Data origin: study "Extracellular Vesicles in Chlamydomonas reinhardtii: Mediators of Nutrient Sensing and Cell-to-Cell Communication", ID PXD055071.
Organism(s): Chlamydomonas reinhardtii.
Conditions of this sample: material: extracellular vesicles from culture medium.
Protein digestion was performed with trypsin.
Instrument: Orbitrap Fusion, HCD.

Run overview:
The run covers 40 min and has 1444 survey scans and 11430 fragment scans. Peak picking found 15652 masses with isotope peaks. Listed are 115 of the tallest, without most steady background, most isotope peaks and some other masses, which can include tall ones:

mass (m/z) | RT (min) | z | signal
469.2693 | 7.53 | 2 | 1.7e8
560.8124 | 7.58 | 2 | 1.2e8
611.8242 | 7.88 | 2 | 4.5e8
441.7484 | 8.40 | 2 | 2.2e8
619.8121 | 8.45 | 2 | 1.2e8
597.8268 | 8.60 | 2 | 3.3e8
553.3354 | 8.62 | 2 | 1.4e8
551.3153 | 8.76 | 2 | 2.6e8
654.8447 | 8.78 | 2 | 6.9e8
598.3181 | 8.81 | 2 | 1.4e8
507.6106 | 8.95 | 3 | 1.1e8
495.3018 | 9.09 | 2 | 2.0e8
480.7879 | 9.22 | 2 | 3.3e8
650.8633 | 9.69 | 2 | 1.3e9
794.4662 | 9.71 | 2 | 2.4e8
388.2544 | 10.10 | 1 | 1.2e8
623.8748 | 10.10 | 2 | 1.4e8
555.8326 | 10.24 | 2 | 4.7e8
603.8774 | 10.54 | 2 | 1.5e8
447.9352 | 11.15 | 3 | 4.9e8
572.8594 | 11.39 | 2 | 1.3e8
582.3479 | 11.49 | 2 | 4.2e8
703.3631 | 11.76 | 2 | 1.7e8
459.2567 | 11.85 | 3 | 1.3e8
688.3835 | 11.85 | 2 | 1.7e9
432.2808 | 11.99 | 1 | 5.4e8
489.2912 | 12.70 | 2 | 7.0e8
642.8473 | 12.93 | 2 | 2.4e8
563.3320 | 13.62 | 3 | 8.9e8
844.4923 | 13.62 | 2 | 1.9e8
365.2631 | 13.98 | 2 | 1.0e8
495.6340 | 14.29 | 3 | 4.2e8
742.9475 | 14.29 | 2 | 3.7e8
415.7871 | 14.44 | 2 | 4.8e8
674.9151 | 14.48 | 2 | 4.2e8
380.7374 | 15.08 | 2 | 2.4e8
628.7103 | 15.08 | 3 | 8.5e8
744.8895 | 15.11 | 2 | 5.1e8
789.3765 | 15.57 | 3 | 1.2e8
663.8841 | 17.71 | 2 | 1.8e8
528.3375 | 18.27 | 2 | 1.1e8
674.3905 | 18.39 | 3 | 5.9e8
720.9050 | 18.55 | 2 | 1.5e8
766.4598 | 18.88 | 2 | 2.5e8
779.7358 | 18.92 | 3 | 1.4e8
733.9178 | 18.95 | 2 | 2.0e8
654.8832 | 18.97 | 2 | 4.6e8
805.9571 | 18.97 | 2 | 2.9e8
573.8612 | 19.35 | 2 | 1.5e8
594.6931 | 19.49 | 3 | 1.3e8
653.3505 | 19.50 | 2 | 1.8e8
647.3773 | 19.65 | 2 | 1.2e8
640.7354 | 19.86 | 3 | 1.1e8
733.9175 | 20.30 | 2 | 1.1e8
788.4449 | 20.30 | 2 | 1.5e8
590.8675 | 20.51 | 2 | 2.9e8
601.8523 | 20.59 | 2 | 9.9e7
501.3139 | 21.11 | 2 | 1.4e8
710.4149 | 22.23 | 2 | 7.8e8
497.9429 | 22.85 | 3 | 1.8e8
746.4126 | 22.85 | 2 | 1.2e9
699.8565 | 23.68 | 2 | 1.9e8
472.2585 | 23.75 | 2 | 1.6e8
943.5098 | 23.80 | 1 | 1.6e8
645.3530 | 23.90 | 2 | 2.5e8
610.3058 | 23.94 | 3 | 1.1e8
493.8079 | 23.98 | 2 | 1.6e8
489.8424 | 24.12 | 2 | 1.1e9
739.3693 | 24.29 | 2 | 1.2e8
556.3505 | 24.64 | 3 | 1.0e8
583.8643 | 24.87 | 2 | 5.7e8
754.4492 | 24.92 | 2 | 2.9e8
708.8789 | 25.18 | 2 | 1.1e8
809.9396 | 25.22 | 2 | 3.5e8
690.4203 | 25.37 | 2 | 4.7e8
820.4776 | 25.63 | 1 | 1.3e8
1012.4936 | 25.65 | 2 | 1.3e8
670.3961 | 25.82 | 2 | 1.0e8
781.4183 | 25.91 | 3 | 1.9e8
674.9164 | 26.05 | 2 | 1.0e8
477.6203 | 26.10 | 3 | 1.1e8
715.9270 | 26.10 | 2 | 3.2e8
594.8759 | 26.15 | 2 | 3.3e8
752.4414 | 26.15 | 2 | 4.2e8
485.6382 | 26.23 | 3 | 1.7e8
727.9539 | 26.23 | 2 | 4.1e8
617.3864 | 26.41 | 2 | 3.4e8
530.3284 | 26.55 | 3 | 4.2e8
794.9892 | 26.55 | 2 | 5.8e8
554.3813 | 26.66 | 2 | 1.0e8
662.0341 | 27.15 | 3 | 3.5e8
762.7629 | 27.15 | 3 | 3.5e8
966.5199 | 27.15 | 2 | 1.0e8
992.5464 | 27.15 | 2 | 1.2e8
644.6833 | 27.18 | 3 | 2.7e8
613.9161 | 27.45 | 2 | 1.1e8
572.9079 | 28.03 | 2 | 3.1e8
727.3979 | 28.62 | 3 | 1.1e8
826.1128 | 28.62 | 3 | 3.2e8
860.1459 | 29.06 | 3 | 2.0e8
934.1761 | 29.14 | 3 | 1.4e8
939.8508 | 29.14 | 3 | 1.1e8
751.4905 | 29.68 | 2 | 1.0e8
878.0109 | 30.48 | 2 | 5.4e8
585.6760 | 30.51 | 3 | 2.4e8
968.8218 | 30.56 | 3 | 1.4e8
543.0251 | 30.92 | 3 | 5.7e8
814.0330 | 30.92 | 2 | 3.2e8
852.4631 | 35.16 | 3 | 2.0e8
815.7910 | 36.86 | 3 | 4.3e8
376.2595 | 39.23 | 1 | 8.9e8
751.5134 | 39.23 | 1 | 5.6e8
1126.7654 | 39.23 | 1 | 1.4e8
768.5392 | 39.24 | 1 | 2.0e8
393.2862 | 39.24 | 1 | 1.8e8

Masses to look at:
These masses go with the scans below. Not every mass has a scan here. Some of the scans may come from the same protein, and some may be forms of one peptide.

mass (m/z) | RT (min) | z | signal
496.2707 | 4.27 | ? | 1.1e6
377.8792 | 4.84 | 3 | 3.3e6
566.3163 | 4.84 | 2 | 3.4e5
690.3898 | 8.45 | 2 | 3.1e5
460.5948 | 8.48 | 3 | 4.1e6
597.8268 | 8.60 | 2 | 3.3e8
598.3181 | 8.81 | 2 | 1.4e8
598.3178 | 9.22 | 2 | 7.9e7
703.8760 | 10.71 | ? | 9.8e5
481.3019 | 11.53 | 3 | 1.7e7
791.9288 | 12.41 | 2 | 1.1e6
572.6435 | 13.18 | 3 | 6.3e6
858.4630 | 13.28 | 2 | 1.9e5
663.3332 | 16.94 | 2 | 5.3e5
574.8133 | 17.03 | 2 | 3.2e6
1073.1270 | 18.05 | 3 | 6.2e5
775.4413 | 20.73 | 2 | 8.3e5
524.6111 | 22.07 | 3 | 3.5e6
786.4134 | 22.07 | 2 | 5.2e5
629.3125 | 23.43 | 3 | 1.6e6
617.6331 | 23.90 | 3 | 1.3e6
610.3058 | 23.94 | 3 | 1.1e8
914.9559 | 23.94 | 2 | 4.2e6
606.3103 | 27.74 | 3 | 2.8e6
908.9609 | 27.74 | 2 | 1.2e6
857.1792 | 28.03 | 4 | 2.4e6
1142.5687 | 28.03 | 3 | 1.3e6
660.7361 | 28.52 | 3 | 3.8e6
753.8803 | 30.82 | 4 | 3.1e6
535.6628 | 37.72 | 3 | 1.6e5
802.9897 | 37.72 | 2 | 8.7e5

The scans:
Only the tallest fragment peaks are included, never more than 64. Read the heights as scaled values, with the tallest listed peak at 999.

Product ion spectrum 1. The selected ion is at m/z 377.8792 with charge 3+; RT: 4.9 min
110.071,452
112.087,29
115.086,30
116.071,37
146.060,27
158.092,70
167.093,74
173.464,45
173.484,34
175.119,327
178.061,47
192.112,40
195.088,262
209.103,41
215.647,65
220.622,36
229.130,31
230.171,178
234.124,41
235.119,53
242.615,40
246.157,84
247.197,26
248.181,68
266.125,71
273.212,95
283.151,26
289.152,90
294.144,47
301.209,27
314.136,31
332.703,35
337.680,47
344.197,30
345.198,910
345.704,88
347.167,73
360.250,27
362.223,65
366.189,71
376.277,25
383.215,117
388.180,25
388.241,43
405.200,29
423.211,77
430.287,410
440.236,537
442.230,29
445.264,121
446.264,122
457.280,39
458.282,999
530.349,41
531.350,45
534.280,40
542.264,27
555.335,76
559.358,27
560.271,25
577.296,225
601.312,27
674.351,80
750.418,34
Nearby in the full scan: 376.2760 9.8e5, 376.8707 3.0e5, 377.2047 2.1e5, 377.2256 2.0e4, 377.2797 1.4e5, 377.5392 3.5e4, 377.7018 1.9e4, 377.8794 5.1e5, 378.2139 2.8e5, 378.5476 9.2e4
What each peak is:
  110.071 immonium H
  112.087 immonium R-17
  158.092 y1-17
  167.093 HG-28 internal
  175.119 y1
  192.112 y3(2+)
  195.088 HG internal
  209.103 HA internal
  220.622 y4(2+)
  229.130 y2-17
  230.171 cleaved tag
  235.119 PH internal
  246.157 y2
  266.125 GHA internal
  289.152 y5(2+)
  337.680 y6(2+)
  345.198 b1
  366.189 y3-17
  383.215 y3
  423.211 y4-17
  430.287 a2
  440.236 y4
  458.282 b2
  555.335 b3
  560.271 y5-17
  577.296 y5
  674.351 y6
Suggested sequence: [+229.1629]-DIPHGHAR
P(correct): 0.99
Protein: Golgi apparatus protein 1 (CHLRE_01g005050v5, A8JFZ2)

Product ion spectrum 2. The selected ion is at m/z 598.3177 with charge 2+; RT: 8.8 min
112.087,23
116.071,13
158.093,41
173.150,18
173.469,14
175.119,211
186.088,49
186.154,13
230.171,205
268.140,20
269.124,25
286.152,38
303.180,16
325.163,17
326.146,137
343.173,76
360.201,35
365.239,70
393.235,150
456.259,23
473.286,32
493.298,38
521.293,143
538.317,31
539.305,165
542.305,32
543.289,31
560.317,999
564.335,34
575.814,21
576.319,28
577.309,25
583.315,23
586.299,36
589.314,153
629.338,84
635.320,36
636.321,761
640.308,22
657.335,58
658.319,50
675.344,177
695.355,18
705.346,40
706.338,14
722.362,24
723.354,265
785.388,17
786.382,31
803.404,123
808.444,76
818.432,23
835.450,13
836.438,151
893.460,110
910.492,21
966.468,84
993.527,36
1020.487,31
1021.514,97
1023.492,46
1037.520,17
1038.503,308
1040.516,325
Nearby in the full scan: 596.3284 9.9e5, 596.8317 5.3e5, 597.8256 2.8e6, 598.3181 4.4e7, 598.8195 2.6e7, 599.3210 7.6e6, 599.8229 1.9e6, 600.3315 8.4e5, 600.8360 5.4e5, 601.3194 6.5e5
What each peak is:
  112.087 immonium R-17
  158.093 y1-17
  175.119 y1
  186.088 GQ internal
  230.171 cleaved tag
  286.152 y2-17
  303.180 y2
  343.173 y3-17
  360.201 y3
  365.239 a1
  393.235 b1
  456.259 y4-17
  473.286 y4
  493.298 a2
  521.293 b2
  542.305 y5-18
  543.289 y5-17
  560.317 y5
  589.314 precursor-18(2+)
  636.321 b3
  657.335 y6-18
  658.319 y6-17
  675.344 y6
  695.355 a4
  705.346 b4-18
  723.354 b4
  785.388 y7-18
  786.382 y7-17
  803.404 y7
  808.444 a5
  818.432 b5-18
  836.438 b5
  893.460 b6
  993.527 a7
  1021.514 b7
Suggested sequence: [+229.1629]-YQN[+0.9840]SIGQR
P(correct): 0.99
Protein: Tyrosine-protein kinase ephrin type A/B receptor-like domain-containing protein (CHLRE_16g650600v5, A8J9H7)

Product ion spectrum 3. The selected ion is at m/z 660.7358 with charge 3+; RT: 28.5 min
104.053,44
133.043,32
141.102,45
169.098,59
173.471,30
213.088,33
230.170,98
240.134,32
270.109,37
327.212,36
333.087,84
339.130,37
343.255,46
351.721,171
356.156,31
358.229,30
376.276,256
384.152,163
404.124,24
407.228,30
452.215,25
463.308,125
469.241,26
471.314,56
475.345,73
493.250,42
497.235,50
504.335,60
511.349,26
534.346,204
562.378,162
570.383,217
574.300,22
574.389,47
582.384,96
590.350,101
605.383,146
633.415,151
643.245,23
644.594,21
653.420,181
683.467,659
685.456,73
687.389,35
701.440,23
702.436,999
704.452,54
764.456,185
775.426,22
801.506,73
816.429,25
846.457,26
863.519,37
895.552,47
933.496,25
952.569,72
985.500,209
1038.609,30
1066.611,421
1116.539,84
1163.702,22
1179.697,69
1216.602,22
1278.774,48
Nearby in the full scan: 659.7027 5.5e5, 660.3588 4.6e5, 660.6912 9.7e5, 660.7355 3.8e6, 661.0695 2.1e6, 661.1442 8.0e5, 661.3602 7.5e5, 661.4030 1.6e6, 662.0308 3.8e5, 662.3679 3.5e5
What each peak is:
  141.102 PA-28 internal
  169.098 PA internal
  213.088 PD internal
  230.170 cleaved tag
  240.134 PAA internal
  270.109 PDG internal
  351.721 y5(2+)
  358.229 b1
  376.276 y1
  384.152 PDGN internal
  463.308 y2
  471.314 b2
  497.235 PDGNI internal
  534.346 y3
  570.383 b3
  605.383 y4
  683.467 b4
  702.436 y5
  801.506 y6
  895.552 b6
  952.569 b7
  1066.611 b8
  1179.697 b9
  1278.774 b10
Suggested sequence: [+229.1629]-QIVLPDGNIVPAASK[+229.1629]
P(correct): 0.99
Protein: ABC transporter, multidrug resistance associated protein (CHLRE_02g097800v5, A0A2K3E226)

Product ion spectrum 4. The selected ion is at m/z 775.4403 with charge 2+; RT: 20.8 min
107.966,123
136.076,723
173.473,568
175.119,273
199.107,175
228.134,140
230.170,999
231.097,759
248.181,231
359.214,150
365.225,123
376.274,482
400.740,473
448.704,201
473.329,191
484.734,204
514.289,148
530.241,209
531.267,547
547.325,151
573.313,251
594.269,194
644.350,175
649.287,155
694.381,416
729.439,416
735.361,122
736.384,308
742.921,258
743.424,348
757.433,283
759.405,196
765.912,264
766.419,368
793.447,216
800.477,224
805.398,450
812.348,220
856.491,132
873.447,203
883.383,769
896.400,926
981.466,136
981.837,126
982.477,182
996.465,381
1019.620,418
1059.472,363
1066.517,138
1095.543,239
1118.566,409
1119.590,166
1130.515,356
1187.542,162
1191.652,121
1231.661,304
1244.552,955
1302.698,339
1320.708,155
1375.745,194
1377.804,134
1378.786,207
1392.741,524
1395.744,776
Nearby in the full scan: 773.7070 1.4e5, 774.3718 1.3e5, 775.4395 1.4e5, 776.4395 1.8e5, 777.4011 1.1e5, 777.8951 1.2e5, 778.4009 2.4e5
What each peak is:
  230.170 cleaved tag
  359.214 b1
  376.274 y1
  531.267 b3
  644.350 b4
  694.381 y4
  729.439 a5
  757.433 b5
  766.419 precursor-18(2+)
  793.447 y5
  856.491 b6
  1019.620 y7
  1191.652 y9
Suggested sequence: [+229.1629]-EGDLLVSC[+57.0215]AK[+229.1629]
P(correct): 0.98
Protein: Eukaryotic translation initiation factor 3 subunit I (CHLRE_03g194400v5, A8IWL4)

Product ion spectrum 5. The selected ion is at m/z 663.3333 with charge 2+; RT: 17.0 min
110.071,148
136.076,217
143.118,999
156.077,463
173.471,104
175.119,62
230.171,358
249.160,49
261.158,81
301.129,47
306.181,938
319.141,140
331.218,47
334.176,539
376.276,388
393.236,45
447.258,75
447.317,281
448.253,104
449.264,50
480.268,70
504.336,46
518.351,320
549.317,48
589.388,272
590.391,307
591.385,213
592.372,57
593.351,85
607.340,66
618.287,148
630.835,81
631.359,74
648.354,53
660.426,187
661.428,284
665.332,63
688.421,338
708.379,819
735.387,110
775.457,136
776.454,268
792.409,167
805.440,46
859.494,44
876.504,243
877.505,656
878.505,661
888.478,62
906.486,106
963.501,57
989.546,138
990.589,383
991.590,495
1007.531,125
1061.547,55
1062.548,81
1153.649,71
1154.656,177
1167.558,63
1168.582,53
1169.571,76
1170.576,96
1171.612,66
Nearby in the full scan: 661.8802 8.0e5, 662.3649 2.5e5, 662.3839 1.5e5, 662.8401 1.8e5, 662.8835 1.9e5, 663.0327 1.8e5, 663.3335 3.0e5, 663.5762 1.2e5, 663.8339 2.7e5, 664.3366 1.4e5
What each peak is:
  110.071 immonium H
  136.076 immonium Y
  156.077 y1
  230.171 cleaved tag
  301.129 y2-18
  319.141 y2
  393.236 b1
  480.268 b2
  593.351 b3
  618.287 y5
  708.379 b4
  805.440 b5
  888.478 b6-18
  906.486 b6
  1007.531 b7
  1170.576 b8
Suggested sequence: [+229.1629]-YSIDPTTYH
P(correct): 0.99
Protein: Tyrosine-protein kinase ephrin type A/B receptor-like domain-containing protein (CHLRE_16g650600v5, A8J9H7)

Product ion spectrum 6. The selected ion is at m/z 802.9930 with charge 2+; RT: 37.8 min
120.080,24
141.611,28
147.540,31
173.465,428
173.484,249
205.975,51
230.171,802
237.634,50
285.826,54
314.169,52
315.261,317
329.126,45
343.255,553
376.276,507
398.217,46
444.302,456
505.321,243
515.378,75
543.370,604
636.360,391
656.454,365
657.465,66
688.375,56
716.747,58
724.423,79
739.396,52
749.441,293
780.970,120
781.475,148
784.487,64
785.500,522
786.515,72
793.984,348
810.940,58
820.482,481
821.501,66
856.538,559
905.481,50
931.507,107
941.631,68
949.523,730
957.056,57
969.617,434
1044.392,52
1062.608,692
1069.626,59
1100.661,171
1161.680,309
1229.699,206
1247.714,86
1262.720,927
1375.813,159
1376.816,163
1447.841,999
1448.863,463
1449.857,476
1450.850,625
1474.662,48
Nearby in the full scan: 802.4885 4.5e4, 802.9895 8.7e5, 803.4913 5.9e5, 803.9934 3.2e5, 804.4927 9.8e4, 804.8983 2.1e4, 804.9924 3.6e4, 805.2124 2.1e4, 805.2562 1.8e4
What each peak is:
  230.171 cleaved tag
  314.169 IEA internal
  315.261 a1
  343.255 b1
  376.276 y1
  444.302 b2
  505.321 y2
  515.378 a3
  543.370 b3
  636.360 y3
  656.454 b4
  749.441 y4
  785.500 b5
  793.984 precursor-18(2+)
  820.482 y5
  856.538 b6
  931.507 y6-18
  949.523 y6
  969.617 b7
  1062.608 y7
  1100.661 b8
  1161.680 y8
  1229.699 b9
  1262.720 y9
Suggested sequence: [+229.1629]-ITVIEALMEK[+229.1629]
P(correct): 0.99
Protein: Phosphoglycerate kinase, chloroplastic (P41758)

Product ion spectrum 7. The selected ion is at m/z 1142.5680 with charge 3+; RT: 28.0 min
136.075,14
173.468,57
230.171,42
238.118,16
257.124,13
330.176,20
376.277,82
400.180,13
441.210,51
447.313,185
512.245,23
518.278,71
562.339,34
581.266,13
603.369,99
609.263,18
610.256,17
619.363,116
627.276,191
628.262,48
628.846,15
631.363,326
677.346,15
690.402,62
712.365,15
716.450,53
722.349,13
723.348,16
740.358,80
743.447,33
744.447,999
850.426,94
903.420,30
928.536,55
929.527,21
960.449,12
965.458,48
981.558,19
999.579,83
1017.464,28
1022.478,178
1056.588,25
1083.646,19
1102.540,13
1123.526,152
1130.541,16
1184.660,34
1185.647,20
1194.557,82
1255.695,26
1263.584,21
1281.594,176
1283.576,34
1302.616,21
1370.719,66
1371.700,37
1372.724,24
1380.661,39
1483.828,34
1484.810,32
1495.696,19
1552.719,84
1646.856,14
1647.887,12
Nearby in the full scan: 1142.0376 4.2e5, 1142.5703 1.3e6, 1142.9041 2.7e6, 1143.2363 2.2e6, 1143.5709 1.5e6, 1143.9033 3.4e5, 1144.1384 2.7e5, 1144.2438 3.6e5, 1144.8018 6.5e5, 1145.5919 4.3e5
What each peak is:
  136.075 immonium Y
  230.171 cleaved tag
  257.124 AGQ internal
  376.277 y1
  441.210 PSAGQ internal
  447.313 y2
  512.245 PSAGQA internal
  518.278 b3
  562.339 y3
  603.369 a4
  619.363 y4
  631.363 b4
  690.402 y5
  716.450 a5
  744.447 b5
  850.426 y6
  928.536 b7
  965.458 y7
  981.558 b8-18
  999.579 b8
  1022.478 y8
  1056.588 b9
  1123.526 y9
  1184.660 b10
  1194.557 y10
  1255.695 b11
  1263.584 y11-18
  1281.594 y11
  1370.719 b12
  1380.661 y12
  1495.696 y13
  1552.719 y14
  1646.856 b14
Suggested sequence: [+229.1629]-SSNIIPSAGQADLYGGIGDVSATGDC[+57.0215]AGDAK[+229.1629]
P(correct): 0.99
Protein: Golgi apparatus protein 1 (CHLRE_01g005050v5, A8JFZ2)

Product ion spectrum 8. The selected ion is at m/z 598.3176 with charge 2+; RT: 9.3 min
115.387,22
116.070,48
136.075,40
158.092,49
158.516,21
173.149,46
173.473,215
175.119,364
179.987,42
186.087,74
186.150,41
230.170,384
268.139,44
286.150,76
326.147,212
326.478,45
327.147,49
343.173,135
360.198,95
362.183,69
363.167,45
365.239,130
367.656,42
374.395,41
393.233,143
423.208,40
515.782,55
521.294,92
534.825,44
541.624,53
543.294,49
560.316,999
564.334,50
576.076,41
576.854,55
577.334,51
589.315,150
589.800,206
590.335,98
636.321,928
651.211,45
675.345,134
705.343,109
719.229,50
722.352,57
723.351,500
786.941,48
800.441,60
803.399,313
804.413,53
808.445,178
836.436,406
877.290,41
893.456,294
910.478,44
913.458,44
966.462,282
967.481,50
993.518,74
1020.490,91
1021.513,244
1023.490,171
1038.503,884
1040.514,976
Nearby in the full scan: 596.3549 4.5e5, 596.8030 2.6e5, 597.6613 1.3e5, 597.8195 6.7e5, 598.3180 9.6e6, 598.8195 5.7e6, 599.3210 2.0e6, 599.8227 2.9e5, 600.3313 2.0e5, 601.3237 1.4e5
The same precursor as scan 2. The peaks in common include scan 2's b5, b6, b7, y1, y3, y5, y6 and y7.
What each peak is:
  136.075 immonium Y
  158.092 y1-17
  175.119 y1
  186.087 GQ internal
  230.170 cleaved tag
  286.150 y2-17
  343.173 y3-17
  360.198 y3
  365.239 a1
  393.233 b1
  521.294 b2
  543.294 y5-17
  560.316 y5
  589.315 precursor-18(2+)
  589.800 precursor-17(2+)
  636.321 b3
  675.345 y6
  705.343 b4-18
  723.351 b4
  803.399 y7
  808.445 a5
  836.436 b5
  893.456 b6
  993.518 a7
  1021.513 b7
Suggested sequence: [+229.1629]-YQN[+0.9840]SIGQR
P(correct): 0.99
Protein: Tyrosine-protein kinase ephrin type A/B receptor-like domain-containing protein (CHLRE_16g650600v5, A8J9H7)

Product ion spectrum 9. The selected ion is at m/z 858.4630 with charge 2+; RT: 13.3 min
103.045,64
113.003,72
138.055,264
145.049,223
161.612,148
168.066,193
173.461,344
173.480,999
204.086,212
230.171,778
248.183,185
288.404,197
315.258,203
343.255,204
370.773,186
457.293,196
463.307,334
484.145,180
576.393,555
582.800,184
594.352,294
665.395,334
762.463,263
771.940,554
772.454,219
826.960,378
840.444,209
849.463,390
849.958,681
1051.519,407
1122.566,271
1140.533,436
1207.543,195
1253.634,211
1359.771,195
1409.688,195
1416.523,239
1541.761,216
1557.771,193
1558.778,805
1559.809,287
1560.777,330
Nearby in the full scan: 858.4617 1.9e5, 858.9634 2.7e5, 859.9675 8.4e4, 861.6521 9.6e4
What each peak is:
  230.171 cleaved tag
  315.258 a1
  343.255 b1
  457.293 b2
  463.307 y2
  576.393 y3
  594.352 b3
  665.395 b4
  762.463 y5
  849.463 precursor-18(2+)
  849.958 precursor-17(2+)
  1051.519 y7
  1122.566 y8
  1140.533 b8
  1253.634 b9
Suggested sequence: [+229.1629]-LNHAC[+57.0215]EADISK[+229.1629]
P(correct): 0.99
Protein: Golgi apparatus protein 1 (CHLRE_01g005050v5, A8JFZ2)

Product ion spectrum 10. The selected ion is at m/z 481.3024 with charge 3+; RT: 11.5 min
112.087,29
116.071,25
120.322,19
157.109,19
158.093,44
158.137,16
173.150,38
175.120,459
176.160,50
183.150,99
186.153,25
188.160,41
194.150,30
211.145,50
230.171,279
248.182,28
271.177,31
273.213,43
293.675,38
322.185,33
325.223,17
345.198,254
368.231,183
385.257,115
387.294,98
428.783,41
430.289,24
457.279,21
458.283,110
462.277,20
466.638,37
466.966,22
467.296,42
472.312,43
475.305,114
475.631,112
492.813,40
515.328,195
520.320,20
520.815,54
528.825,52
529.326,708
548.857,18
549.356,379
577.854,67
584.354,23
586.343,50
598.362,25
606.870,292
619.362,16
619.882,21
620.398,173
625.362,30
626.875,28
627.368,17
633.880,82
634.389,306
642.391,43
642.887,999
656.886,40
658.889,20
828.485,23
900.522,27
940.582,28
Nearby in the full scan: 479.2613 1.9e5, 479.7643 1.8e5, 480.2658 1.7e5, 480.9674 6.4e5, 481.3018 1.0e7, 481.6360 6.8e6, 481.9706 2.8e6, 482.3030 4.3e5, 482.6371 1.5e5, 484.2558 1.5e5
What each peak is: no ion series assigned
Suggested sequence: none found

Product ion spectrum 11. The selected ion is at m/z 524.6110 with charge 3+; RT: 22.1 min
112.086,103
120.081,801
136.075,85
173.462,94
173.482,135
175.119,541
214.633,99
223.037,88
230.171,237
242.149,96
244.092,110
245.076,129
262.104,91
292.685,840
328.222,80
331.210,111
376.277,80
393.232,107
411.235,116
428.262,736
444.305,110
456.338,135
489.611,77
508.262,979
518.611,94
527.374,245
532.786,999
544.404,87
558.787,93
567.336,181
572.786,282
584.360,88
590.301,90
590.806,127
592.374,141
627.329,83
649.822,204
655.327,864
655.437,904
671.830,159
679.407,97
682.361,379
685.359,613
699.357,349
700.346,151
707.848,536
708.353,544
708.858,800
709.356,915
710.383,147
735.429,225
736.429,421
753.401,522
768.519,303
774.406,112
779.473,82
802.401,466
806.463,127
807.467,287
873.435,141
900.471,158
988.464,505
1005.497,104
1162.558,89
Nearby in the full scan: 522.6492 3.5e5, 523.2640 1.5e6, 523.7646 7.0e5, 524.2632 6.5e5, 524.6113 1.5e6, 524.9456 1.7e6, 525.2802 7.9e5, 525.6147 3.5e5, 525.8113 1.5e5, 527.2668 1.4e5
What each peak is:
  112.086 immonium R-17
  120.081 immonium F
  136.075 immonium Y
  175.119 y1
  214.633 y4(2+)
  230.171 cleaved tag
  292.685 y5(2+)
  331.210 y3
  393.232 b1
  411.235 y4-17
  428.262 y4
  508.262 b2
  518.611 precursor-18(3+)
  532.786 y9(2+)
  567.336 y5-17
  572.786 b7(2+)
  584.360 y5
  590.301 y10(2+)
  590.806 y10(2+) isotope
  627.329 a3
  649.822 b9(2+)
  655.327 b3
  682.361 y6-17
  699.357 b10(2+)
  753.401 y7-17
  774.406 a4
  802.401 b4
  873.435 b5
  900.471 y8-17
  988.464 b6
  1162.558 y10-17
Suggested sequence: [+229.1629]-YDFFADRPGVR
P(correct): 0.99
Protein: Tyrosine-protein kinase ephrin type A/B receptor-like domain-containing protein (CHLRE_16g650600v5, A8J9H7)

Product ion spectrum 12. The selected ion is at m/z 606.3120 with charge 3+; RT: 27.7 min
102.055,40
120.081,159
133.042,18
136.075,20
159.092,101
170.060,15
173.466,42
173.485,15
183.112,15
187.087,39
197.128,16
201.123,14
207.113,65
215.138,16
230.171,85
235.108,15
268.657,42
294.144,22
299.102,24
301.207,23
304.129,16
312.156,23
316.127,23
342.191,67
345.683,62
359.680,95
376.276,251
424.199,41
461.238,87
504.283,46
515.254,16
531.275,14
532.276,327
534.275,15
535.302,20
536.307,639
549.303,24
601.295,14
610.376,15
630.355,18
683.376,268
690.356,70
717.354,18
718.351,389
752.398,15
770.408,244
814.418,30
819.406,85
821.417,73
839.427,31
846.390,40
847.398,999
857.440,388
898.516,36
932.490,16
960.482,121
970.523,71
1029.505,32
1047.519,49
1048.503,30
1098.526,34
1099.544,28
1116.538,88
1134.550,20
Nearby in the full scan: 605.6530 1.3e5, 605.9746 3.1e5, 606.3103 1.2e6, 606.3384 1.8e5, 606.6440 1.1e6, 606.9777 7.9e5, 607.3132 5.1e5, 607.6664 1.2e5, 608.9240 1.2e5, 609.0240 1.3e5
What each peak is:
  102.055 immonium E
  120.081 immonium F
  133.042 immonium C(cam)
  159.092 immonium W
  183.112 IS-18 internal
  201.123 IS internal
  207.113 SF-28 internal
  230.171 cleaved tag
  235.108 SF internal
  268.657 y2(2+)
  301.207 b1
  316.127 WE internal
  342.191 y3(2+)
  376.276 y1
  461.238 b2
  504.283 a3
  532.276 b3
  536.307 y2
  683.376 y3
  690.356 a4
  718.351 b4
  752.398 y4-18
  770.408 y4
  819.406 a5
  839.427 y5-18
  847.398 b5
  857.440 y5
  932.490 a6
  960.482 b6
  970.523 y6
  1029.505 b7-18
  1047.519 b7
  1116.538 b8-18
  1134.550 b8
Suggested sequence: [+229.1629]-AC[+57.0215]AWEISSFC[+57.0215]K[+229.1629]
P(correct): 0.99
Protein: Golgi apparatus protein 1 (CHLRE_01g005050v5, A8JFZ2)

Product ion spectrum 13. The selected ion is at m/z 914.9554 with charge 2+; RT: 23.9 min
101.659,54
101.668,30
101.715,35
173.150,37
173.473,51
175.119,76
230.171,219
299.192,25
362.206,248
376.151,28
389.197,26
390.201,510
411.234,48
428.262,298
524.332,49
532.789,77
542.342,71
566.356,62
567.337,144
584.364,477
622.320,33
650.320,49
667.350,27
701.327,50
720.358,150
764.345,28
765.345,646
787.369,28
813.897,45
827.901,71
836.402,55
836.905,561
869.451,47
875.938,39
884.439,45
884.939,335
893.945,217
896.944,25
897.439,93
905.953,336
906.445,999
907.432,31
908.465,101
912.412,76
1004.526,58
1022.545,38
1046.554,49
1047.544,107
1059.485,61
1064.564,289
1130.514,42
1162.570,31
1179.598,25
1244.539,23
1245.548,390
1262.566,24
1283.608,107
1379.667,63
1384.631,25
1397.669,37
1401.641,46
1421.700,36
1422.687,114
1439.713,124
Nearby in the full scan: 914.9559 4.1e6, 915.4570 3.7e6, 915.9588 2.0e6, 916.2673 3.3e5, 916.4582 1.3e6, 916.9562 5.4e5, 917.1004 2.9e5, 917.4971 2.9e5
Relative to scan 11, the neutral mass is about 257.09 Da heavier. Recurring here: that scan's y1, y4, y5 and y9(2+). Moved by the same mass: that scan's b1 to 650.320 (b3 here), b2 to 765.345 (b4 here), b3 to 912.412 (b5 here), b4 to 1059.485 (b6 here), b5 to 1130.514 (b7 here).
What each peak is:
  175.119 y1
  230.171 cleaved tag
  362.206 a1
  376.151 PYD internal
  390.201 b1
  411.234 y4-17
  428.262 y4
  532.789 y9(2+)
  567.337 y5-17
  584.364 y5
  622.320 a3
  650.320 b3
  701.327 b9(2+)
  720.358 y12(2+)
  765.345 b4
  827.901 b12(2+)
  905.953 precursor-18(2+)
  906.445 precursor-17(2+)
  912.412 b5
  1046.554 y9-18
  1047.544 y9-17
  1059.485 b6
  1064.564 y9
  1130.514 b7
  1162.570 y10-17
  1179.598 y10
  1245.548 b8
  1384.631 b9-17
  1401.641 b9
  1421.700 y12-18
  1422.687 y12-17
  1439.713 y12
Suggested sequence: [+229.1629]-C[+57.0215]PYDFFADRPGVR
P(correct): 0.99
Protein: Tyrosine-protein kinase ephrin type A/B receptor-like domain-containing protein (CHLRE_16g650600v5, A8J9H7)

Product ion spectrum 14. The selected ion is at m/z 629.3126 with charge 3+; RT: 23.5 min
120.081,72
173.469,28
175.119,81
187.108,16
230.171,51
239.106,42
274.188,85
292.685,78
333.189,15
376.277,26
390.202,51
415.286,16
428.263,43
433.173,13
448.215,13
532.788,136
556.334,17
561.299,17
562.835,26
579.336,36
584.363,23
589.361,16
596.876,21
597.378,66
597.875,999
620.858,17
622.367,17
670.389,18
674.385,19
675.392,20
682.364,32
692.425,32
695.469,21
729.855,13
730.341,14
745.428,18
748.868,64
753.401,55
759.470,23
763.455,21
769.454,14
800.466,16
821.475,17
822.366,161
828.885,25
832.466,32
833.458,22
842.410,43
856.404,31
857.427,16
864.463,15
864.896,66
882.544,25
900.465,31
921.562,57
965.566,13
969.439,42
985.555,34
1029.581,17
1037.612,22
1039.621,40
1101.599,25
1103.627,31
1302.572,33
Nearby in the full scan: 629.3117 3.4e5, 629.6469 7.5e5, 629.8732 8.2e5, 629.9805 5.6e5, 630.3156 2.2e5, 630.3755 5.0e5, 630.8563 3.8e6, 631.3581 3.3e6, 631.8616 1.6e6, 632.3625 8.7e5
Relative to scan 13, this peptide measures about 57.02 Da heavier. The peaks in common include scan 13's b1, y1, y4, y5 and y9(2+). Moved by the same mass, divided by the ion's charge: scan 13's b4 to 822.366, b5 to 969.439, b8 to 1302.572, b12(2+) to 856.404, y12(2+) to 748.868.
What each peak is:
  120.081 immonium F
  175.119 y1
  230.171 cleaved tag
  274.188 y2
  292.685 y5(2+)
  390.202 b1
  428.263 y4
  433.173 PYD[+57.0215] internal
  532.788 y9(2+)
  584.363 y5
  682.364 y6-17
  748.868 y12(2+)
  753.401 y7-17
  822.366 b4
  856.404 b12(2+)
  900.465 y8-17
  969.439 b5
  1302.572 b8
Suggested sequence: [+229.1629]-C[+57.0215]PYD[+57.0215]FFADRPGVR
P(correct): 0.70
Protein: Tyrosine-protein kinase ephrin type A/B receptor-like domain-containing protein (CHLRE_16g650600v5, A8J9H7), if the peptide is right

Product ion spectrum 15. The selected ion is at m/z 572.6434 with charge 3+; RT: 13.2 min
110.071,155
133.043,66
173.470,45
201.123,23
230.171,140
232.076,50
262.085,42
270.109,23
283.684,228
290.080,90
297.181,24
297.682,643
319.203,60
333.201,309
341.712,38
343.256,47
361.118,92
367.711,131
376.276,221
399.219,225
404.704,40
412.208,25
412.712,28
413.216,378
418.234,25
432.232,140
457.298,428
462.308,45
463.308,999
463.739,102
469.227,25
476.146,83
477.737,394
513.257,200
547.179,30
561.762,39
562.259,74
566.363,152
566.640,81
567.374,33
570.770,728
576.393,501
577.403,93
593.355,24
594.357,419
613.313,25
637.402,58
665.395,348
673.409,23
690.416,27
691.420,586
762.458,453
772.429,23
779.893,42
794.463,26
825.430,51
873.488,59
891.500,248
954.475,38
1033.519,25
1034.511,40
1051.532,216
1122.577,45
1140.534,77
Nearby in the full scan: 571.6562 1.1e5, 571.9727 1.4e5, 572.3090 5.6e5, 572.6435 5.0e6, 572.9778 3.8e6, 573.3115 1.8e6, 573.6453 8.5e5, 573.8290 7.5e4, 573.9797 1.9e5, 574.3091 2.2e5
The same neutral mass as scan 9, in a different charge state and at about the same time. The peaks in common include scan 9's b3, b4, b8, y2, y3, y5, y7 and y8.
What each peak is:
  110.071 immonium H
  133.043 immonium C(cam)
  201.123 IS internal
  230.171 cleaved tag
  232.076 AC[+57.0215] internal
  262.085 C[+57.0215]E-28 internal
  290.080 C[+57.0215]E internal
  297.682 b3(2+)
  333.201 b4(2+)
  343.256 b1
  361.118 AC[+57.0215]E internal
  376.276 y1
  404.704 b5-17(2+)
  413.216 b5(2+)
  457.298 b2
  463.308 y2
  469.227 b6-17(2+)
  476.146 C[+57.0215]EAD internal
  477.737 b6(2+)
  513.257 b7(2+)
  561.762 b8-18(2+)
  562.259 b8-17(2+)
  566.363 a3
  566.640 precursor-18(3+)
  570.770 b8(2+)
  576.393 y3
  594.357 b3
  637.402 a4
  665.395 b4
  673.409 y4-18
  691.420 y4
  762.458 y5
  825.430 b5
  873.488 y6-18
  891.500 y6
  954.475 b6
  1033.519 y7-18
  1034.511 y7-17
  1051.532 y7
  1122.577 y8
  1140.534 b8
Suggested sequence: [+229.1629]-LNHAC[+57.0215]EADISK[+229.1629]
P(correct): 0.99
Protein: Golgi apparatus protein 1 (CHLRE_01g005050v5, A8JFZ2)

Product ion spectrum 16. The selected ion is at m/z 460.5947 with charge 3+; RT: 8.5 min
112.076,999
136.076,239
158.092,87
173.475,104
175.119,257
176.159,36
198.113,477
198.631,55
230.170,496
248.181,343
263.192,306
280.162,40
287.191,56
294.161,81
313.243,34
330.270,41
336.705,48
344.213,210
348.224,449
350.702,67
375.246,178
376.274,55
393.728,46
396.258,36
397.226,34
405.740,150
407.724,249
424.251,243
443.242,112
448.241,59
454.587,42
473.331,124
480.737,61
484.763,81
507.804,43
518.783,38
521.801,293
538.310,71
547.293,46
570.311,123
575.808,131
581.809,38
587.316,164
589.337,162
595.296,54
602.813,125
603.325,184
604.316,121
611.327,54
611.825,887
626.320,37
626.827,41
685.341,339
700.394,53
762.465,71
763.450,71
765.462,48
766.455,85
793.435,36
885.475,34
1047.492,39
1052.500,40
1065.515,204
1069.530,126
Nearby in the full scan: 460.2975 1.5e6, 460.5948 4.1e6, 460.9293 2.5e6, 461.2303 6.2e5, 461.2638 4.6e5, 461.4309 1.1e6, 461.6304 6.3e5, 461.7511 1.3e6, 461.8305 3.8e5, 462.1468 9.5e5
What each peak is:
  136.076 immonium Y
  158.092 y1-17
  175.119 y1
  230.170 cleaved tag
  287.191 b1
  344.213 b2
  348.224 y3(2+)
  397.226 y4-17(2+)
  405.740 y4(2+)
  454.587 precursor-18(3+)
  518.783 y6(2+)
  521.801 b6(2+)
  547.293 y7(2+)
  570.311 b4
  603.325 b7(2+)
  685.341 b5
  793.435 y4-17
Suggested sequence: [+229.1629]-GGPEDK[+229.1629]YR
P(correct): 0.98
Protein: Phosphoglycerate kinase, chloroplastic (P41758)

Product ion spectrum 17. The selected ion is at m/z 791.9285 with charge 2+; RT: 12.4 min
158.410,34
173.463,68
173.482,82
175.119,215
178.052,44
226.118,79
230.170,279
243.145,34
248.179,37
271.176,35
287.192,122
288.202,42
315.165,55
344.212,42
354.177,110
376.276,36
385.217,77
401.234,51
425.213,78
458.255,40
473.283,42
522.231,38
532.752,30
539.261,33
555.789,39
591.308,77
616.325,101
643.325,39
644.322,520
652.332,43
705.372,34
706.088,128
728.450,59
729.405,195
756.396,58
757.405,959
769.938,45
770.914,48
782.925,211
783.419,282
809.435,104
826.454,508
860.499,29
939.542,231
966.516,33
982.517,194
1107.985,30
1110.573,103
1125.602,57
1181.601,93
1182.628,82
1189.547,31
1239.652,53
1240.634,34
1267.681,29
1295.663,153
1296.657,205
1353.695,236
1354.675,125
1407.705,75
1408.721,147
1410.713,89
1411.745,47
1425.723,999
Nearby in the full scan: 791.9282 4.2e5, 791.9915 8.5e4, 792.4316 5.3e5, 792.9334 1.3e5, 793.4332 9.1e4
What each peak is:
  175.119 y1
  226.118 PQ internal
  230.170 cleaved tag
  271.176 y2-17
  287.192 b1
  288.202 y2
  344.212 b2
  354.177 PQQ internal
  385.217 y3-17
  401.234 b3
  425.213 PQQA internal
  458.255 b4
  473.283 y4
  539.261 PQQAN internal
  616.325 a6
  644.322 b6
  729.405 y6
  757.405 b7
  782.925 precursor-18(2+)
  783.419 precursor-17(2+)
  809.435 y7-17
  826.454 y7
  939.542 y8
  982.517 b9
  1110.573 b10
  1125.602 y10
  1181.601 b11
  1182.628 y11
  1239.652 y12
  1295.663 b12
  1296.657 y13
  1408.721 b13
Suggested sequence: [+229.1629]-GGGGGELPQQANIR
P(correct): 0.99
Protein: DNA-directed RNA polymerase subunit beta (CHLRE_07g322176v5, A0A2K3DJ39)

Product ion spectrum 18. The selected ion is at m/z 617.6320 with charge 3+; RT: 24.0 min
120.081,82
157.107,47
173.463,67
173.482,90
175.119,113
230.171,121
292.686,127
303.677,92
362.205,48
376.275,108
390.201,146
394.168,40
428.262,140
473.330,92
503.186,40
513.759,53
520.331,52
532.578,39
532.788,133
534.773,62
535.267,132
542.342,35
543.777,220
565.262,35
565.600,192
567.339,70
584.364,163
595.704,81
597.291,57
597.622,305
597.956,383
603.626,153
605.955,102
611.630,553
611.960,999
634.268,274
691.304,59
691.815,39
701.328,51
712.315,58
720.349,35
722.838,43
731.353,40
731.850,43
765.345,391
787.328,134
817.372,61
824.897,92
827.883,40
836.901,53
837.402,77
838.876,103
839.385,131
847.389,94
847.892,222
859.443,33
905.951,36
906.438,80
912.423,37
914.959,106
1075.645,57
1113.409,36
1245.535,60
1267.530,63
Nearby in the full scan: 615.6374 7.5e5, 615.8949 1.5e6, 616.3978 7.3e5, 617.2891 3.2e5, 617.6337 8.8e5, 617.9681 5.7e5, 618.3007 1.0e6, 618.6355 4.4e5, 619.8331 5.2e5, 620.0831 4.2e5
What each peak is:
  120.081 immonium F
  157.107 y1-18
  175.119 y1
  230.171 cleaved tag
  292.686 y5(2+)
  362.205 a1
  390.201 b1
  428.262 y4
  532.788 y9(2+)
  567.339 y5-17
  584.364 y5
  611.630 precursor-18(3+)
  611.960 precursor-17(3+)
  712.315 b9(2+)
  722.838 y12-17(2+)
  731.353 y12(2+)
  731.850 y12(2+) isotope
  787.328 b4
  1267.530 b8
Suggested sequence: [+229.1629]-C[+57.0215]PYDFFADRPGVR with a sodium ion in place of a proton (+21.982 Da); the site is not settled
P(correct): 0.40
Protein: Tyrosine-protein kinase ephrin type A/B receptor-like domain-containing protein (CHLRE_16g650600v5, A8J9H7), if the peptide is right

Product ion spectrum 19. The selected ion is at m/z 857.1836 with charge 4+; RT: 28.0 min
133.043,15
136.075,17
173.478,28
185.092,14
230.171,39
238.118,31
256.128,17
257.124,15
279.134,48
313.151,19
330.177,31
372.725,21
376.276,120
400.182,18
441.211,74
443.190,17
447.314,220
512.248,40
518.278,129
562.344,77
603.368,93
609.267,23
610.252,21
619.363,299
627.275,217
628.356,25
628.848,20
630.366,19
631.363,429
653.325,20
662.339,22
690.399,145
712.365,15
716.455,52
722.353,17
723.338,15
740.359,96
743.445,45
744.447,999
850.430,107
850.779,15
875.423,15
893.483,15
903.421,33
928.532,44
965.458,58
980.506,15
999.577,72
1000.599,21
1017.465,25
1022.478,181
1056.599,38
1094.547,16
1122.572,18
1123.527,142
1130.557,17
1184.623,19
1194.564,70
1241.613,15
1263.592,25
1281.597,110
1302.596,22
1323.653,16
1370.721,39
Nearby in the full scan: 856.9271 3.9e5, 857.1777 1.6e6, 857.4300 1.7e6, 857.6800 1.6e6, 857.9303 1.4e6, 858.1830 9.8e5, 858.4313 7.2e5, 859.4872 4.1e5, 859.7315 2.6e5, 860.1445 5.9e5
The same neutral mass as scan 7, in a different charge state and at about the same time. Shared peaks include that scan's y4, y5, y6, y7, y8, y9, y10 and y11.
What each peak is:
  133.043 immonium C(cam)
  136.075 immonium Y
  185.092 PS internal
  230.171 cleaved tag
  238.118 PSA-18 internal
  256.128 PSA internal
  257.124 AGQ internal
  313.151 PSAG internal
  376.276 y1
  441.211 PSAGQ internal
  447.314 y2
  512.248 PSAGQA internal
  518.278 b3
  562.344 y3
  603.368 a4
  619.363 y4
  631.363 b4
  690.399 y5
  716.455 a5
  744.447 b5
  850.430 y6
  928.532 b7
  965.458 y7
  999.577 b8
  1022.478 y8
  1056.599 b9
  1123.527 y9
  1194.564 y10
  1263.592 y11-18
  1281.597 y11
  1370.721 b12
Suggested sequence: [+229.1629]-SSNIIPSAGQADLYGGIGDVSATGDC[+57.0215]AGDAK[+229.1629]
P(correct): 0.90
Protein: Golgi apparatus protein 1 (CHLRE_01g005050v5, A8JFZ2)

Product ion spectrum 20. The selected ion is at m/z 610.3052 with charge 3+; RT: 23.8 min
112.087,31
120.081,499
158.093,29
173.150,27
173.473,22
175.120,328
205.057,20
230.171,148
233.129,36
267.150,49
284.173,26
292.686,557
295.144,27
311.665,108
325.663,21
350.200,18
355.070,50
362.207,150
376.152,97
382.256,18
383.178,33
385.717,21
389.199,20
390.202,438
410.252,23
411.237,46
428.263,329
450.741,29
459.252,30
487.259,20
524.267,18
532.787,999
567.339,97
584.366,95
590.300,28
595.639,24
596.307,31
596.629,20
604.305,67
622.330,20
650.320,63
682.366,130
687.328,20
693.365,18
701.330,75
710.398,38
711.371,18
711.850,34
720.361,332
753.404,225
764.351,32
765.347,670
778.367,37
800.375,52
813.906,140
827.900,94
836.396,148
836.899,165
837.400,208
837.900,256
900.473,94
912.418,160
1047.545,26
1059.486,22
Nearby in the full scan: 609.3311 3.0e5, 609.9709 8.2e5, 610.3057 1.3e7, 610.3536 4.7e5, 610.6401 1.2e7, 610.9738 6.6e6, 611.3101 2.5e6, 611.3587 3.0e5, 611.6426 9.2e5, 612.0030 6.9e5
The same neutral mass as scan 13, in a different charge state and at about the same time. Shared peaks include scan 13's b6, b9(2+), b12(2+), y1, y4, y5, y9(2+) and y12(2+).
What each peak is:
  112.087 immonium R-17
  120.081 immonium F
  158.093 y1-17
  175.120 y1
  230.171 cleaved tag
  267.150 FF-28 internal
  284.173 y5-17(2+)
  292.686 y5(2+)
  295.144 FF internal
  350.200 y6(2+)
  362.207 a1
  376.152 PYD internal
  385.717 y7(2+)
  390.202 b1
  410.252 y4-18
  411.237 y4-17
  428.263 y4
  450.741 y8-17(2+)
  459.252 y8(2+)
  487.259 b2
  532.787 y9(2+)
  567.339 y5-17
  584.366 y5
  590.300 y10(2+)
  604.305 precursor-18(3+)
  622.330 a3
  650.320 b3
  682.366 y6-17
  701.330 b9(2+)
  711.850 y12-17(2+)
  720.361 y12(2+)
  753.404 y7-17
  765.347 b4
  778.367 b11(2+)
  827.900 b12(2+)
  900.473 y8-17
  912.418 b5
  1047.545 y9-17
  1059.486 b6
Suggested sequence: [+229.1629]-C[+57.0215]PYDFFADRPGVR
P(correct): 0.99
Protein: Tyrosine-protein kinase ephrin type A/B receptor-like domain-containing protein (CHLRE_16g650600v5, A8J9H7)

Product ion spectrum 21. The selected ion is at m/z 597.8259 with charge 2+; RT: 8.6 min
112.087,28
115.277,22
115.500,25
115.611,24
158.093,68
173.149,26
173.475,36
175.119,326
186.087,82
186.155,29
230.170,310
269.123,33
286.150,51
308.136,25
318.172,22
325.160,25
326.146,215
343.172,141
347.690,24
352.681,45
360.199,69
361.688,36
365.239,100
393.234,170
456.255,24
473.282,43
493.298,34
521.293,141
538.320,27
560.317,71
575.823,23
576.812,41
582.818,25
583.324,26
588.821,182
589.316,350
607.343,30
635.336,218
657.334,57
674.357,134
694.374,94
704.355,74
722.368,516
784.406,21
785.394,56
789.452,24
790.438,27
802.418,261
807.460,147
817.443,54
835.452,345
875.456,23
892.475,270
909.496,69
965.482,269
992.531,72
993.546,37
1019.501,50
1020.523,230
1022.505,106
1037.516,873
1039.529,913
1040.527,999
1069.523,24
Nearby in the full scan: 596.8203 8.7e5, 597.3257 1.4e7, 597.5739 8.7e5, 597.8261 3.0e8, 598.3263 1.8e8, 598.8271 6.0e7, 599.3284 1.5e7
Compared with scan 8, the neutral mass is about 0.98 Da lighter. Recurring here: that scan's b1, b2, y1, y3 and y5. Moved by the same mass: that scan's b3 to 635.336, b4 to 722.368, b5 to 835.452, b6 to 892.475, b7 to 1020.523.
What each peak is:
  112.087 immonium R-17
  158.093 y1-17
  175.119 y1
  186.087 GQ internal
  230.170 cleaved tag
  286.150 y2-17
  343.172 y3-17
  360.199 y3
  365.239 a1
  393.234 b1
  456.255 y4-17
  473.282 y4
  493.298 a2
  521.293 b2
  560.317 y5
  588.821 precursor-18(2+)
  589.316 precursor-17(2+)
  607.343 a3
  635.336 b3
  657.334 y6-17
  674.357 y6
  694.374 a4
  704.355 b4-18
  722.368 b4
  784.406 y7-18
  785.394 y7-17
  802.418 y7
  807.460 a5
  817.443 b5-18
  835.452 b5
  875.456 b6-17
  892.475 b6
  992.531 a7
  1020.523 b7
Suggested sequence: [+229.1629]-YQNSIGQR
P(correct): 0.99
Protein: Tyrosine-protein kinase ephrin type A/B receptor-like domain-containing protein (CHLRE_16g650600v5, A8J9H7)

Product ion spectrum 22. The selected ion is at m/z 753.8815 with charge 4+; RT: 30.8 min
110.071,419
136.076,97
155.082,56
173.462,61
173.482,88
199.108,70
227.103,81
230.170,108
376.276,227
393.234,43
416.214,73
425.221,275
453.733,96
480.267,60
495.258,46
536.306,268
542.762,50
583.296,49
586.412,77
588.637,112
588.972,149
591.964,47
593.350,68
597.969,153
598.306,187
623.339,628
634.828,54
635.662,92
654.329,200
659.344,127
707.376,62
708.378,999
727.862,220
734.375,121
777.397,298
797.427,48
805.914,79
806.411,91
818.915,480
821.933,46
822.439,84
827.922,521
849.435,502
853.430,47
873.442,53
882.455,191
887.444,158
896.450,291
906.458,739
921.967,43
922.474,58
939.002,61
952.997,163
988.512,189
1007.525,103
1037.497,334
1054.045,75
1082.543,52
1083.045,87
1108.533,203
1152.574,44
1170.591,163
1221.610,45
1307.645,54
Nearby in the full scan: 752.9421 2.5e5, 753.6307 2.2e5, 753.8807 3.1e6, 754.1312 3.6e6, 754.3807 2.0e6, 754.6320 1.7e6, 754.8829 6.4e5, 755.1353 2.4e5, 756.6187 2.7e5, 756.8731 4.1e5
Relative to scan 5, the neutral mass is about 1686.84 Da heavier. The peaks in common include scan 5's b1, b2, b3, b4, b7 and b8.
What each peak is:
  110.071 immonium H
  136.076 immonium Y
  155.082 GP internal
  199.108 PT internal
  227.103 PE internal
  230.170 cleaved tag
  376.276 y1
  393.234 b1
  416.214 y5-18(2+)
  425.221 y5(2+)
  453.733 y6(2+)
  480.267 b2
  536.306 y2
  593.350 b3
  597.969 b13(3+)
  598.306 b13(3+) isotope
  623.339 y3
  635.662 b14(3+)
  654.329 b9(2+)
  659.344 b15(3+)
  708.378 b4
  727.862 b10(2+)
  734.375 y4-18
  777.397 b11(2+)
  818.915 b12-18(2+)
  827.922 b12(2+)
  849.435 y5
  853.430 y13(2+)
  887.444 b13-18(2+)
  896.450 b13(2+)
  906.458 y6
  921.967 y14(2+)
  922.474 y14(2+) isotope
  952.997 b14(2+)
  988.512 b15(2+)
  1007.525 b7
  1037.497 y7
  1082.543 b17(2+)
  1083.045 b17(2+) isotope
  1108.533 y8
  1152.574 b8-18
  1170.591 b8
  1221.610 y9
  1307.645 b9
Suggested sequence: [+229.1629]-YSIDPTTYHFVTHLAMGPESC[+57.0215]K[+229.1629]
P(correct): 0.99
Protein: Tyrosine-protein kinase ephrin type A/B receptor-like domain-containing protein (CHLRE_16g650600v5, A8J9H7)

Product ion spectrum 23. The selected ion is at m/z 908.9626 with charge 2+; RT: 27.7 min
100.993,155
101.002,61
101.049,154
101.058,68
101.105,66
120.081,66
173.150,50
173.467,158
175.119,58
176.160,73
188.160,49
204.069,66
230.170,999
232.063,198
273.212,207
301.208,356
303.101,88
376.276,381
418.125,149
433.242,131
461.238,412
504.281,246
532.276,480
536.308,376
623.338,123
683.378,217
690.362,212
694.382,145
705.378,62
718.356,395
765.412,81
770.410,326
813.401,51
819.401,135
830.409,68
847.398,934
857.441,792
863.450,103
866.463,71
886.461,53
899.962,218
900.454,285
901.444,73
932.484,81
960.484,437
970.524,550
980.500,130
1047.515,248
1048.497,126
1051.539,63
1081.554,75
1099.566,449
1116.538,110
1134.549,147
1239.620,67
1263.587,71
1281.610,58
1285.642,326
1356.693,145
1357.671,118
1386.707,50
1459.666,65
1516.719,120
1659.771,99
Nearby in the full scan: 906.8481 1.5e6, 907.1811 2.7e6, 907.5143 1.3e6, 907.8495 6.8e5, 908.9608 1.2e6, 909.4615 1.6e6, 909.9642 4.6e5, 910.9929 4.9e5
The same neutral mass as scan 12, in a different charge state and at about the same time. The peaks in common include that scan's b7, b8, y1, y2, y3, y4, y5 and y6.
What each peak is:
  120.081 immonium F
  230.170 cleaved tag
  273.212 a1
  301.208 b1
  376.276 y1
  433.242 a2
  461.238 b2
  504.281 a3
  532.276 b3
  536.308 y2
  683.378 y3
  690.362 a4
  718.356 b4
  770.410 y4
  819.401 a5
  847.398 b5
  857.441 y5
  899.962 precursor-18(2+)
  900.454 precursor-17(2+)
  932.484 a6
  960.484 b6
  970.524 y6
  1047.515 b7
  1081.554 y7-18
  1099.566 y7
  1116.538 b8-18
  1134.549 b8
  1281.610 b9
  1285.642 y8
  1356.693 y9
  1516.719 y10
Suggested sequence: [+229.1629]-AC[+57.0215]AWEISSFC[+57.0215]K[+229.1629]
P(correct): 0.99
Protein: Golgi apparatus protein 1 (CHLRE_01g005050v5, A8JFZ2)

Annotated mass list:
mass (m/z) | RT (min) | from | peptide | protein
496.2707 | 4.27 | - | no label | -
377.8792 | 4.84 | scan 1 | [+229.1629]-DIPHGHAR | Golgi apparatus protein 1 (A8JFZ2)
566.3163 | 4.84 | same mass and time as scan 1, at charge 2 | [+229.1629]-DIPHGHAR | Golgi apparatus protein 1 (A8JFZ2)
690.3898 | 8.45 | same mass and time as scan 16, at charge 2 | [+229.1629]-GGPEDK[+229.1629]YR | Phosphoglycerate kinase, chloroplastic (P41758)
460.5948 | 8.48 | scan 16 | [+229.1629]-GGPEDK[+229.1629]YR | Phosphoglycerate kinase, chloroplastic (P41758)
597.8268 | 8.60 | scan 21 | [+229.1629]-YQNSIGQR | Tyrosine-protein kinase ephrin type A/B receptor-like domain-containing protein (A8J9H7)
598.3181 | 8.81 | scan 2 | [+229.1629]-YQN[+0.9840]SIGQR | Tyrosine-protein kinase ephrin type A/B receptor-like domain-containing protein (A8J9H7)
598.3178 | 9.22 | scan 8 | [+229.1629]-YQN[+0.9840]SIGQR | Tyrosine-protein kinase ephrin type A/B receptor-like domain-containing protein (A8J9H7)
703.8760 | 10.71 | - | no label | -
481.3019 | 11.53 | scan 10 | no label | -
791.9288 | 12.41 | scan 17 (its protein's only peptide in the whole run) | [+229.1629]-GGGGGELPQQANIR | DNA-directed RNA polymerase subunit beta (A0A2K3DJ39) (rests on one peptide)
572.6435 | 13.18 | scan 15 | [+229.1629]-LNHAC[+57.0215]EADISK[+229.1629] | Golgi apparatus protein 1 (A8JFZ2)
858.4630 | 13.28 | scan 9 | [+229.1629]-LNHAC[+57.0215]EADISK[+229.1629] | Golgi apparatus protein 1 (A8JFZ2)
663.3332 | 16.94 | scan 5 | [+229.1629]-YSIDPTTYH | Tyrosine-protein kinase ephrin type A/B receptor-like domain-containing protein (A8J9H7)
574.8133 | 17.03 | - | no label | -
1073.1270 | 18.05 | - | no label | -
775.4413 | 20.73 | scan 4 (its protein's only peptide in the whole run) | [+229.1629]-EGDLLVSC[+57.0215]AK[+229.1629] | Eukaryotic translation initiation factor 3 subunit I (A8IWL4) (rests on one peptide)
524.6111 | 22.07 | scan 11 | [+229.1629]-YDFFADRPGVR | Tyrosine-protein kinase ephrin type A/B receptor-like domain-containing protein (A8J9H7)
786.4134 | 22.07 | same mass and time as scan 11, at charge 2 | [+229.1629]-YDFFADRPGVR | Tyrosine-protein kinase ephrin type A/B receptor-like domain-containing protein (A8J9H7)
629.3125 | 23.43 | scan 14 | [+229.1629]-C[+57.0215]PYD[+57.0215]FFADRPGVR (uncertain) | Tyrosine-protein kinase ephrin type A/B receptor-like domain-containing protein (A8J9H7), if the peptide is right
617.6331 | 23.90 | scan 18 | [+229.1629]-C[+57.0215]PYDFFADRPGVR with a sodium ion in place of a proton (+21.982 Da) (unlocalised) (only a guess) | Tyrosine-protein kinase ephrin type A/B receptor-like domain-containing protein (A8J9H7), if the peptide is right
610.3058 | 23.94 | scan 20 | [+229.1629]-C[+57.0215]PYDFFADRPGVR | Tyrosine-protein kinase ephrin type A/B receptor-like domain-containing protein (A8J9H7)
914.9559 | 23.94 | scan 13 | [+229.1629]-C[+57.0215]PYDFFADRPGVR | Tyrosine-protein kinase ephrin type A/B receptor-like domain-containing protein (A8J9H7)
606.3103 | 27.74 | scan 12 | [+229.1629]-AC[+57.0215]AWEISSFC[+57.0215]K[+229.1629] | Golgi apparatus protein 1 (A8JFZ2)
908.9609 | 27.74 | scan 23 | [+229.1629]-AC[+57.0215]AWEISSFC[+57.0215]K[+229.1629] | Golgi apparatus protein 1 (A8JFZ2)
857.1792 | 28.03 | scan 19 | [+229.1629]-SSNIIPSAGQADLYGGIGDVSATGDC[+57.0215]AGDAK[+229.1629] | Golgi apparatus protein 1 (A8JFZ2)
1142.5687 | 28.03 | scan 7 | [+229.1629]-SSNIIPSAGQADLYGGIGDVSATGDC[+57.0215]AGDAK[+229.1629] | Golgi apparatus protein 1 (A8JFZ2)
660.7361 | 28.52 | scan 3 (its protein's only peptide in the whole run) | [+229.1629]-QIVLPDGNIVPAASK[+229.1629] | ABC transporter, multidrug resistance associated protein (A0A2K3E226) (rests on one peptide)
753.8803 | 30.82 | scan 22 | [+229.1629]-YSIDPTTYHFVTHLAMGPESC[+57.0215]K[+229.1629] | Tyrosine-protein kinase ephrin type A/B receptor-like domain-containing protein (A8J9H7)
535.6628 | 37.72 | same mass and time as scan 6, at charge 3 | [+229.1629]-ITVIEALMEK[+229.1629] | Phosphoglycerate kinase, chloroplastic (P41758)
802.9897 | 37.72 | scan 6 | [+229.1629]-ITVIEALMEK[+229.1629] | Phosphoglycerate kinase, chloroplastic (P41758)

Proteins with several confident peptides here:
- Scans 1, 7, 9, 12, 15, 19 and 23: 4 peptides of Golgi apparatus protein 1 (CHLRE_01g005050v5, A8JFZ2). These scans cover residues 35-65, 427-445 and 484-494 of its 870 residues.
- Scans 2, 5, 8, 11, 13, 20, 21 and 22: 5 peptides of Tyrosine-protein kinase ephrin type A/B receptor-like domain-containing protein (CHLRE_16g650600v5, A8J9H7). These scans cover residues 1264-1285, 1705-1712 and 1797-1809 of its 1987 residues. Scans 14 and 18 may belong here too.
- Scans 6 and 16: 2 peptides of Phosphoglycerate kinase, chloroplastic (P41758). These scans cover residues 129-136 and 267-276 of its 461 residues.